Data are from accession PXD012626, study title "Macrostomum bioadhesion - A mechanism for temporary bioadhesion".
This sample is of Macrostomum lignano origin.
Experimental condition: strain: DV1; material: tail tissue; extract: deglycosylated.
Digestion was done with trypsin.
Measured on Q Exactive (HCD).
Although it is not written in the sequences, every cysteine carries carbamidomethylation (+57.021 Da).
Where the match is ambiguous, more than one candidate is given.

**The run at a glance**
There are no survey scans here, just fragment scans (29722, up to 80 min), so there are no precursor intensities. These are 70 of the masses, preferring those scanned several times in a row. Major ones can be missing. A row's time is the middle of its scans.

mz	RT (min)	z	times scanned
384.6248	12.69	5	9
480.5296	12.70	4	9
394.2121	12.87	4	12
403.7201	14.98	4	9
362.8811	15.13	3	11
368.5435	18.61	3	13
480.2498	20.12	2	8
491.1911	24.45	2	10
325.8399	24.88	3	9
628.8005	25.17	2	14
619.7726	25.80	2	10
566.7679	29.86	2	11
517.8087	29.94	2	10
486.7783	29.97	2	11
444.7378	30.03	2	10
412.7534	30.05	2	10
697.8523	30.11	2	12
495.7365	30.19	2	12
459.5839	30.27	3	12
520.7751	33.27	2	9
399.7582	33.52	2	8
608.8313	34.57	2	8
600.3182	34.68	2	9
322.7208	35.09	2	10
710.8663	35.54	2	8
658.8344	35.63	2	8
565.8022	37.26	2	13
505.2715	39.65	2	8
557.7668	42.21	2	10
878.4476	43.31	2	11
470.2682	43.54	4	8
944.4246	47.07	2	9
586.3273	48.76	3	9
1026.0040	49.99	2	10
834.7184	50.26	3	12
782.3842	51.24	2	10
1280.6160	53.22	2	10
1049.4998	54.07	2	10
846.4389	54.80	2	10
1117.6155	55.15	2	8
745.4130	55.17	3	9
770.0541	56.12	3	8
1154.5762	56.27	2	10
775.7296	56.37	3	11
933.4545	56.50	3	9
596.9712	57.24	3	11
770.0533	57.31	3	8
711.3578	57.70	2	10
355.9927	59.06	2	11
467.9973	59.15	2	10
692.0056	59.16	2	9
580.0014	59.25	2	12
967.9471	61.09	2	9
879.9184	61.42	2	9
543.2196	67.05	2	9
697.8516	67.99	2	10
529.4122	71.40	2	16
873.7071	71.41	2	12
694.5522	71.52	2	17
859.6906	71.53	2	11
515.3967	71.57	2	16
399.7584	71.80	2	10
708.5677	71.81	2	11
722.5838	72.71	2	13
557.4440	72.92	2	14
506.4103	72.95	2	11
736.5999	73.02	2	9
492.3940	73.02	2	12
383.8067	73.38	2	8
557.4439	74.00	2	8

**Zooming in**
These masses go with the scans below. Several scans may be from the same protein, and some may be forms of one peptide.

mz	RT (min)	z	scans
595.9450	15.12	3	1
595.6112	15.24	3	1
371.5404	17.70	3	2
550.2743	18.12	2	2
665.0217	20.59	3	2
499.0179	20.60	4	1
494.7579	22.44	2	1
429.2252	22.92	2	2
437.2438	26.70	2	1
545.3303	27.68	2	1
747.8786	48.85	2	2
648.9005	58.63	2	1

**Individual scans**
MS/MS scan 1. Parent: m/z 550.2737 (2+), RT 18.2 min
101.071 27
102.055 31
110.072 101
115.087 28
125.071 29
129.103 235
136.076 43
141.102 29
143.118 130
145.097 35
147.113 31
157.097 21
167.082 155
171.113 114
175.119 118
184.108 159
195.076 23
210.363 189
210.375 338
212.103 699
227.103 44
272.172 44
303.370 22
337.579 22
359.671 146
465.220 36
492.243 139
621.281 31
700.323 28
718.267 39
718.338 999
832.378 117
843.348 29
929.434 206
Sequences that fit:
* VAPNPETSER (99%)
Interpreted peaks: 718.338 [y6] | 212.103 [PN internal] | 929.434 [y8] | 184.108 [PN-CO internal] | 359.671 [y6 2+] | 492.243 [y4] | 143.118 [a2] | 175.119 [y1] | 832.378 [y7] | 171.113 [b2] | 227.103 [PE internal] | 465.220 [y8 2+] | 621.281 [y5] | 102.055 [imm(E)] | 700.323 [y6-H2O]

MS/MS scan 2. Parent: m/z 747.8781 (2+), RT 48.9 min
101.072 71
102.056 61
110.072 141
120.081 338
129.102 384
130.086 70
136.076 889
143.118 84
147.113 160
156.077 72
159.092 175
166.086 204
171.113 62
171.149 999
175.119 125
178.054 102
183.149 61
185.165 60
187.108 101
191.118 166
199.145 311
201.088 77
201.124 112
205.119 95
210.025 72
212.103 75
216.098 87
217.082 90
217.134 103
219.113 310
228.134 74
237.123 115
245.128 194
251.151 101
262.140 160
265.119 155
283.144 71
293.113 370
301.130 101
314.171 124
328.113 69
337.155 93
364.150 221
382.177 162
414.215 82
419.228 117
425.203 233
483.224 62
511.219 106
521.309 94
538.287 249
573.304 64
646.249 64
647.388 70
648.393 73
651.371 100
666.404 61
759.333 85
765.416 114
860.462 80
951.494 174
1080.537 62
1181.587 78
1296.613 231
Sequences that fit:
* VVDTEWNILYDK (99%)
Interpreted peaks: 171.149 [a2] | 136.076 [imm(Y)] | 129.102 [y1-H2O] | 199.145 [b2] | 538.287 [y4] | 425.203 [y3] | 1296.613 [y10] | 159.092 [imm(W)] | 951.494 [y7] | 147.113 [y1] | 262.140 [y2] | 314.171 [b3] | 765.416 [y6] | 301.130 [WN internal] | 651.371 [y5] | 217.082 [DT internal] | 414.215 [WNI internal] | 1181.587 [y9] | 228.134 [NI internal] | 130.086 [y1-NH3] | 1080.537 [y8] | 102.056 [imm(E)]

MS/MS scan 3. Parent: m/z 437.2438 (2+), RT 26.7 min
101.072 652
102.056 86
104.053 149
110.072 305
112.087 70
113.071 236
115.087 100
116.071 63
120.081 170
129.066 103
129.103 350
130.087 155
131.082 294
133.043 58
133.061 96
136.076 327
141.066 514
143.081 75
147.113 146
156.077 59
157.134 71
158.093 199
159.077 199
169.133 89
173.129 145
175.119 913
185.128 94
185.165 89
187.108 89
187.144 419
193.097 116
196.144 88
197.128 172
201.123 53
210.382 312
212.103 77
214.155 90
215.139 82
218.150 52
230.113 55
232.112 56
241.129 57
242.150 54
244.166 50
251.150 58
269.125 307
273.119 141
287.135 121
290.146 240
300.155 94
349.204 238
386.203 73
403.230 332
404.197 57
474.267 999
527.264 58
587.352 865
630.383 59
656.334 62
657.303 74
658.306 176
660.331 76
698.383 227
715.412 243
Sequences that fit:
* GTQLALDR (98%)
Interpreted peaks: 474.267 [y4] | 175.119 [y1] | 587.352 [y5] | 101.072 [imm(Q)] | 141.066 [b2-H2O] | 403.230 [y3] | 269.125 [b3-H2O] | 131.082 [a2] | 715.412 [y6] | 290.146 [y2] | 349.204 [y6-H2O 2+] | 698.383 [y6-NH3] | 159.077 [b2] | 158.093 [y1-NH3] | 273.119 [y2-NH3] | 287.135 [b3] | 300.155 [ALD internal] | 185.128 [LA internal] | 214.155 [QL-CO internal] | 212.103 [TQ-H2O internal] | 386.203 [y3-NH3] | 157.134 [LA-CO internal] | 112.087 [imm(R-NH3)] | 230.113 [TQ internal] | 242.150 [QL internal]

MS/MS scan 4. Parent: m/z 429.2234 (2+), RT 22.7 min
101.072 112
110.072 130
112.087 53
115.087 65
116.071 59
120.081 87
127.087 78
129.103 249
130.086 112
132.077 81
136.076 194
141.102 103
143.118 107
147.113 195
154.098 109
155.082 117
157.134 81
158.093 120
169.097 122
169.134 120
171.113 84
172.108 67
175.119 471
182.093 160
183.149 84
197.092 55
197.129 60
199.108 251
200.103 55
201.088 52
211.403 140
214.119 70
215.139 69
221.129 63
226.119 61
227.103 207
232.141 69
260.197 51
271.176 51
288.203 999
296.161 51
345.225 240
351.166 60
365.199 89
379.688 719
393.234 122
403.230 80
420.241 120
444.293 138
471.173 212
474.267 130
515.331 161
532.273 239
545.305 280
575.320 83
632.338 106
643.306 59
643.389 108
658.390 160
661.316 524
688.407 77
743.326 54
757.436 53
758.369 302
Sequences that fit:
* VPEEDLR (99%)
Interpreted peaks: 288.203 [y2] | 379.688 [y6 2+] | 661.316 [y5] | 175.119 [y1] | 758.369 [y6] | 532.273 [y4] | 471.173 [PEED internal] | 158.093 [y1-NH3] | 169.134 [a2] | 403.230 [y3] | 197.129 [b2] | 643.306 [y5-H2O] | 112.087 [imm(R-NH3)] | 271.176 [y2-NH3]

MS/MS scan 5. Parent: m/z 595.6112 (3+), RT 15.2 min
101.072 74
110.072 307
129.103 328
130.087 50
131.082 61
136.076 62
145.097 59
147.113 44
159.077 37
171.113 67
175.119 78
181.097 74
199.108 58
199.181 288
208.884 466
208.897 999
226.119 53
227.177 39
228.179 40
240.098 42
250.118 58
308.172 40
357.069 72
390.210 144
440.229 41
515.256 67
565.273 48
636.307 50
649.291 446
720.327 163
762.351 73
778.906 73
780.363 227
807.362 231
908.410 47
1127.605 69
Sequences that fit:
* AVHQEAGSPTSAGSDSQR (99%)
Interpreted peaks: 649.291 [y6] | 110.072 [imm(H)] | 807.362 [y8] | 780.363 [b8] | 720.327 [y7] | 390.210 [y3] | 175.119 [y1] | 101.072 [imm(Q)] | 762.351 [b8-H2O] | 171.113 [b2] | 636.307 [b6] | 565.273 [b5] | 908.410 [y9] | 308.172 [b3]

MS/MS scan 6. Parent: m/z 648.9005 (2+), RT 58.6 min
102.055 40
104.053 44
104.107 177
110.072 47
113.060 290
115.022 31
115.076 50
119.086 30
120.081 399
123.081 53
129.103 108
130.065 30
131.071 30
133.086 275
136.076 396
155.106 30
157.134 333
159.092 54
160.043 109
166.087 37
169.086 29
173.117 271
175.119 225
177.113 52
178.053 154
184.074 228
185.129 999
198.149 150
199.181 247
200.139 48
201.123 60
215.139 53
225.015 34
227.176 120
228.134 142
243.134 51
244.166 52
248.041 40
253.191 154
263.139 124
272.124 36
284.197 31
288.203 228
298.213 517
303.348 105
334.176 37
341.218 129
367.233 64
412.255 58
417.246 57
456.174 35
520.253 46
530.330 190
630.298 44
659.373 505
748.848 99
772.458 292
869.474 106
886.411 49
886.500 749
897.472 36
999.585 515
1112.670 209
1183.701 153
Sequences that fit:
* IALLNIELELR (99%)
Interpreted peaks: 185.129 [b2] | 886.500 [y7] | 298.213 [b3] | 999.585 [y8] | 659.373 [y5] | 157.134 [a2] | 772.458 [y6] | 199.181 [LL-CO internal] | 288.203 [y2] | 175.119 [y1] | 1112.670 [y9] | 530.330 [y4] | 1183.701 [y10] | 228.134 [LN internal] | 341.218 [LLN internal] | 227.176 [LL internal] | 869.474 [y7-NH3] | 412.255 [ALLN internal] | 417.246 [y3] | 215.139 [IE-CO internal] | 243.134 [IE internal] | 200.139 [LN-CO internal] | 102.055 [imm(E)]

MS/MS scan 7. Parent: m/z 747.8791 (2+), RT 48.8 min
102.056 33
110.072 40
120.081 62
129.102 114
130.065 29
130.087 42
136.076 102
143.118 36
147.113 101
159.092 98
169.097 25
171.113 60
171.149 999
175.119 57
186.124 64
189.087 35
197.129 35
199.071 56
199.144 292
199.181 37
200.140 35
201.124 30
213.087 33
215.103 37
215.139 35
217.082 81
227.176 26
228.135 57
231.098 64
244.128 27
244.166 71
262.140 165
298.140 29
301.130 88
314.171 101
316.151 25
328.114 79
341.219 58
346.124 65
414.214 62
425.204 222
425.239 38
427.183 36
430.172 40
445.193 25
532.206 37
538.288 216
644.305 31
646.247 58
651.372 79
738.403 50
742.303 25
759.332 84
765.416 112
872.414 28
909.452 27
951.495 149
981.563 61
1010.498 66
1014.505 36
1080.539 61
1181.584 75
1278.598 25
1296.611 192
Same precursor as scan 2 and at about the same time. Recurring here: scan 2's y3, y4, y5, y6, y7, y8, y9 and y10.
Sequences that fit:
* VVDTEWNILYDK (99%)
Interpreted peaks: 171.149 [a2] | 199.144 [b2] | 425.204 [y3] | 538.288 [y4] | 1296.611 [y10] | 262.140 [y2] | 951.495 [y7] | 129.102 [y1-H2O] | 765.416 [y6] | 136.076 [imm(Y)] | 314.171 [b3] | 147.113 [y1] | 159.092 [imm(W)] | 301.130 [WN internal] | 217.082 [DT internal] | 651.372 [y5] | 328.114 [DTE-H2O internal] | 1181.584 [y9] | 346.124 [DTE internal] | 231.098 [TE internal] | 414.214 [WNI internal] | 1080.539 [y8] | 341.219 [NIL internal] | 228.135 [NI internal] | 199.071 [DT-H2O internal] | 130.087 [y1-NH3] | 430.172 [EWN internal] | 532.206 [DTEW internal] | 215.103 [VD internal] | 199.181 [IL-CO internal] | 189.087 [DT-CO internal] | 200.140 [NI-CO internal] | 102.056 [imm(E)] | 213.087 [TE-H2O internal] | 298.140 [VDT-H2O internal] | 244.128 [y2-H2O] | 227.176 [IL internal] | 316.151 [VDT internal] | 1278.598 [y10-H2O] | 445.193 [VDTE internal]

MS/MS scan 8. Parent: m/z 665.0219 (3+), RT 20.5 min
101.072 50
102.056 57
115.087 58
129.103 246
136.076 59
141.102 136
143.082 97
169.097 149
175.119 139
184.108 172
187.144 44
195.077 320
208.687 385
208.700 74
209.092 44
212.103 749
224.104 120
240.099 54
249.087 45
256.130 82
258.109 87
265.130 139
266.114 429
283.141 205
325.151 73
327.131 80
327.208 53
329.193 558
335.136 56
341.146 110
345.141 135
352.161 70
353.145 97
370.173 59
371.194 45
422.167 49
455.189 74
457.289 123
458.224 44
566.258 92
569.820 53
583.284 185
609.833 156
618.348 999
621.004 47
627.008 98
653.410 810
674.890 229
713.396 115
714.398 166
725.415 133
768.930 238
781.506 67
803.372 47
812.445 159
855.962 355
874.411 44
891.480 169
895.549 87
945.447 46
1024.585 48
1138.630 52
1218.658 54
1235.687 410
Sequences that fit:
* NPASSSTLPNENKPVKPGR (99%)
Interpreted peaks: 618.348 [y11 2+] | 653.410 [y6] | 212.103 [b2] | 329.193 [y3] | 266.114 [b3-NH3] | 1235.687 [y11] | 855.962 [y16 2+] | 195.077 [b2-NH3] | 768.930 [y14 2+] | 674.890 [y12 2+] | 283.141 [b3] | 583.284 [PNENK internal] | 184.108 [a2] | 891.480 [y17 2+] | 812.445 [y15 2+] | 609.833 [y11-NH3 2+] | 169.097 [PA internal] | 265.130 [b3-H2O] | 175.119 [y1] | 141.102 [PA-CO internal] | 725.415 [y13 2+] | 457.289 [y4] | 341.146 [PNE internal] | 627.008 [y18 3+] | 353.145 [b4-NH3] | 895.549 [y8] | 256.130 [PAS internal] | 455.189 [PNEN internal] | 352.161 [b4-H2O] | 781.506 [y7] | 370.173 [b4] | 102.056 [imm(E)] | 1218.658 [y11-NH3] | 327.208 [y6 2+] | 569.820 [y10 2+] | 1138.630 [y10] | 1024.585 [y9]

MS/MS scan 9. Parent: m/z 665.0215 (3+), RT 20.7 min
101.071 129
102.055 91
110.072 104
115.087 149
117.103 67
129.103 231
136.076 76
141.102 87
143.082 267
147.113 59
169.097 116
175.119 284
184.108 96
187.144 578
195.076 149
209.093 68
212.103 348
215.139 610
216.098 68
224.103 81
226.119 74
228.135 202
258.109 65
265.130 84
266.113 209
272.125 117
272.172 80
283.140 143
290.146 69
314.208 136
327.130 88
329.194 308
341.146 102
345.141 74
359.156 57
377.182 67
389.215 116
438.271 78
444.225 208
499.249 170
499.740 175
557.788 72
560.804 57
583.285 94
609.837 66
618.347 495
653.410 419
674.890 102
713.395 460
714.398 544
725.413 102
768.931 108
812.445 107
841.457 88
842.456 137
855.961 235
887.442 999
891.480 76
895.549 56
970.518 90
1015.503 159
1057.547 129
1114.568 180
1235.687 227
The same precursor as scan 8 and at about the same time. The peaks in common include scan 8's y11, y11 2+, y12 2+, y13 2+, y14 2+, y15 2+, y16 2+ and y17 2+.
Sequences that fit:
* NPASSSTLPNENKPVKPGR (99%)
Interpreted peaks: 618.347 [y11 2+] | 653.410 [y6] | 212.103 [b2] | 329.194 [y3] | 175.119 [y1] | 855.961 [y16 2+] | 1235.687 [y11] | 266.113 [b3-NH3] | 195.076 [b2-NH3] | 283.140 [b3] | 768.931 [y14 2+] | 812.445 [y15 2+] | 341.146 [PNE internal] | 674.890 [y12 2+] | 725.413 [y13 2+] | 184.108 [a2] | 583.285 [PNENK internal] | 102.055 [imm(E)] | 265.130 [b3-H2O] | 891.480 [y17 2+] | 609.837 [y11-NH3 2+] | 895.549 [y8]

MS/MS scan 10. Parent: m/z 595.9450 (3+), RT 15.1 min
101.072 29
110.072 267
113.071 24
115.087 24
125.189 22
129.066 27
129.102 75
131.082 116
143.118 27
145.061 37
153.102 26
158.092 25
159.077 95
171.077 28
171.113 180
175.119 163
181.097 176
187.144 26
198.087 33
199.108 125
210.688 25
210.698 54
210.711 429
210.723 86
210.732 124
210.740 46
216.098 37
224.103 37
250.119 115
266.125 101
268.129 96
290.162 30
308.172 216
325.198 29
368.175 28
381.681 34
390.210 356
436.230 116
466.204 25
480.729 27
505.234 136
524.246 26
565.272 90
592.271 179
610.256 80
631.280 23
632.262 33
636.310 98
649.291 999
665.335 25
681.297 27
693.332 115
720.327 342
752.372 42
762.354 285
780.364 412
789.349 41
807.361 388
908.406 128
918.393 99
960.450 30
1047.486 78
Sequences that fit:
* AVHQEAGSPTSAGSDSQR via the M+1 peak (99%)
Interpreted peaks: 649.291 [y6] | 780.364 [b8] | 807.361 [y8] | 390.210 [y3] | 720.327 [y7] | 762.354 [b8-H2O] | 110.072 [imm(H)] | 308.172 [b3] | 171.113 [b2] | 592.271 [y5] | 181.097 [PT-H2O internal] | 175.119 [y1] | 505.234 [y4] | 908.406 [y9] | 199.108 [PT internal] | 131.082 [SA-CO internal] | 436.230 [b4] | 693.332 [b7] | 266.125 [HQ internal] | 636.310 [b6] | 159.077 [SA internal] | 565.272 [b5] | 1047.486 [b11-H2O] | 752.372 [a8] | 789.349 [y8-H2O] | 216.098 [SQ internal] | 145.061 [GS internal] | 381.681 [b8-H2O 2+] | 632.262 [y6-NH3] | 198.087 [SQ-H2O internal] | 960.450 [b10-H2O] | 290.162 [b3-H2O] | 101.072 [imm(Q)] | 143.118 [a2] | 480.729 [b10-H2O 2+] | 129.066 [AG internal] | 524.246 [b11-H2O 2+] | 153.102 [b2-H2O] | 466.204 [HQEA internal] | 665.335 [a7] | 158.092 [y1-NH3] | 631.280 [y6-H2O]

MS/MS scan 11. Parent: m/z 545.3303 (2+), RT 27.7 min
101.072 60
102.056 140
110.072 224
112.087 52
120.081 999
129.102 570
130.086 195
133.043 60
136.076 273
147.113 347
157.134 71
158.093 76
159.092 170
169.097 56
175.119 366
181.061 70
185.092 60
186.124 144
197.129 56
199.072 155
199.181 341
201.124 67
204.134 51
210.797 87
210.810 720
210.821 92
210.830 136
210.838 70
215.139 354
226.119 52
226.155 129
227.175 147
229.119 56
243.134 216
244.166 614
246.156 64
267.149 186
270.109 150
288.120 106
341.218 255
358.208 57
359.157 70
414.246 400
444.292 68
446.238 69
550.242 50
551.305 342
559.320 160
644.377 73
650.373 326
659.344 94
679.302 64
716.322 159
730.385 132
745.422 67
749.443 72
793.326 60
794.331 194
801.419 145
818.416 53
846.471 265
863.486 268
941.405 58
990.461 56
Sequences that fit:
* LLNVVHPAAR (99%)
Interpreted peaks: 414.246 [y4] | 175.119 [y1] | 551.305 [y5] | 199.181 [a2] | 650.373 [y6] | 863.486 [y8] | 341.218 [b3] | 110.072 [imm(H)] | 227.175 [b2] | 158.093 [y1-NH3] | 749.443 [y7] | 246.156 [y2] | 112.087 [imm(R-NH3)]

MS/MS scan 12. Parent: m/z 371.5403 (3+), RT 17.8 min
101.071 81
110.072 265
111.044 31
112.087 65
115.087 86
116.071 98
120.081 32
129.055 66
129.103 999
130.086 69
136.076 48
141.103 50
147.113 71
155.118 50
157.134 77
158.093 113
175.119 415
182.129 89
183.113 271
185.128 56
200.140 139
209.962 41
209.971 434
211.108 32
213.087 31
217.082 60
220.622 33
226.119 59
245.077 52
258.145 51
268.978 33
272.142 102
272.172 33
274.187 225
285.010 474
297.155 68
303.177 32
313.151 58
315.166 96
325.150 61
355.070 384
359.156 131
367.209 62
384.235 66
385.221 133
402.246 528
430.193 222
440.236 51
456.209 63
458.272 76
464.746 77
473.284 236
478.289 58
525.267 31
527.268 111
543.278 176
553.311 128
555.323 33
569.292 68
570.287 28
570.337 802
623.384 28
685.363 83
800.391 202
Sequences that fit:
* IAKDDPAQVR (99%)
Interpreted peaks: 570.337 [y5] | 402.246 [y3] | 175.119 [y1] | 473.284 [y4] | 274.187 [y2] | 430.193 [AKDD internal] | 800.391 [y7] | 543.278 [b5] | 385.221 [y3-NH3] | 359.156 [KDD internal] | 553.311 [y5-NH3] | 158.093 [y1-NH3] | 272.142 [b5 2+] | 315.166 [AKD internal] | 685.363 [y6] | 101.071 [imm(Q)] | 157.134 [a2] | 464.746 [y8 2+] | 297.155 [PAQ internal] | 384.235 [y3-H2O] | 112.087 [imm(R-NH3)] | 456.209 [KDDP internal] | 185.128 [b2] | 525.267 [b5-H2O]

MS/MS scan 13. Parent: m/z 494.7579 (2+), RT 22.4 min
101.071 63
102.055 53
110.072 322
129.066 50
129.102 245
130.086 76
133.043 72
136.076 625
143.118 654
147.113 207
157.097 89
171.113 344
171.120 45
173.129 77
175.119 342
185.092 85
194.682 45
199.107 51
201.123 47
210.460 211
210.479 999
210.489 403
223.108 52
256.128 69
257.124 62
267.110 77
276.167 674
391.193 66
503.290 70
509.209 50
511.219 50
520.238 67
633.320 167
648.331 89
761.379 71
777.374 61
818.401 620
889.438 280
Sequences that fit:
* VAGGALEDTR (99%)
Interpreted peaks: 276.167 [y2] | 143.118 [a2] | 818.401 [y8] | 171.113 [b2] | 175.119 [y1] | 889.438 [y9] | 633.320 [y5] | 761.379 [y7] | 520.238 [y4] | 391.193 [y3] | 101.071 [AG-CO internal] | 257.124 [AGGA internal] | 102.055 [imm(E)] | 129.066 [AG internal]

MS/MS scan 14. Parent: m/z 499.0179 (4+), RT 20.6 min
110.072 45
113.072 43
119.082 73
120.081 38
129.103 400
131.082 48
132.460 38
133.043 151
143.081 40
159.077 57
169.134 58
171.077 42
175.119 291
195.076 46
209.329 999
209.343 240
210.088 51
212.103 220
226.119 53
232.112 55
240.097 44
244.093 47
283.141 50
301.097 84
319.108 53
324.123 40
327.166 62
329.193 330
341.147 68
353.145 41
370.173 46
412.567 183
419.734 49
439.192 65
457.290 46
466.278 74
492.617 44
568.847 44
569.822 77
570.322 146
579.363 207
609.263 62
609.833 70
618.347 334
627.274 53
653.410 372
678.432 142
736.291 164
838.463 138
Same neutral mass as scan 9, in a different charge state and at about the same time. The peaks in common include that scan's b2, b3, y1, y3, y6 and y11 2+.
Sequences that fit:
* NPASSSTLPNENKPVKPGR (99%)
Interpreted peaks: 653.410 [y6] | 618.347 [y11 2+] | 329.193 [y3] | 175.119 [y1] | 212.103 [b2] | 412.567 [y11 3+] | 569.822 [y10 2+] | 609.833 [y11-NH3 2+] | 341.147 [PNE internal] | 439.192 [b5-H2O] | 627.274 [b7-H2O] | 283.141 [b3] | 195.076 [b2-NH3] | 457.290 [y4] | 370.173 [b4] | 353.145 [b4-NH3]

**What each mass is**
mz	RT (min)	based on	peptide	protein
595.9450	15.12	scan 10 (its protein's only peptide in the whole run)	AVHQEAGSPTSAGSDSQR via the M+1 peak	Striatin N-terminal domain-containing protein (A0A267H6D3) (rests on one peptide)
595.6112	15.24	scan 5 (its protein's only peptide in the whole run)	AVHQEAGSPTSAGSDSQR	Striatin N-terminal domain-containing protein (A0A267H6D3) (rests on one peptide)
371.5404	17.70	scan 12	IAKDDPAQVR	Uncharacterized protein (A0A267EVE8)
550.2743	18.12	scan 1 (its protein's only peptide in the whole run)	VAPNPETSER	LIM zinc-binding domain-containing protein (A0A1I8J357) (rests on one peptide)
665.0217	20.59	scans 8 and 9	NPASSSTLPNENKPVKPGR	Uncharacterized protein (A0A267EVE8)
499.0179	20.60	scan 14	NPASSSTLPNENKPVKPGR	Uncharacterized protein (A0A267EVE8)
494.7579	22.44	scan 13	VAGGALEDTR	Uncharacterized protein (A0A267EVE8)
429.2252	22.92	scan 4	VPEEDLR	Uncharacterized protein (A0A267EVE8)
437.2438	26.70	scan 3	GTQLALDR	Uncharacterized protein (A0A267EVE8)
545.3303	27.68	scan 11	LLNVVHPAAR	Uncharacterized protein (A0A267EVE8)
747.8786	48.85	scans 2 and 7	VVDTEWNILYDK	Uncharacterized protein (A0A267EVE8)
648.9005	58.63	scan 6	IALLNIELELR	Uncharacterized protein (A0A267EVE8)

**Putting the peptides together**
- Scans 2, 3, 4, 6, 7, 8, 9, 11, 12, 13 and 14: 8 peptides of Uncharacterized protein (BOX15_Mlig028919g1, A0A267EVE8). These scans cover residues 71-80, 131-138, 146-155, 203-212, 240-250, 269-280, 317-323 and 525-543 of its 549 residues.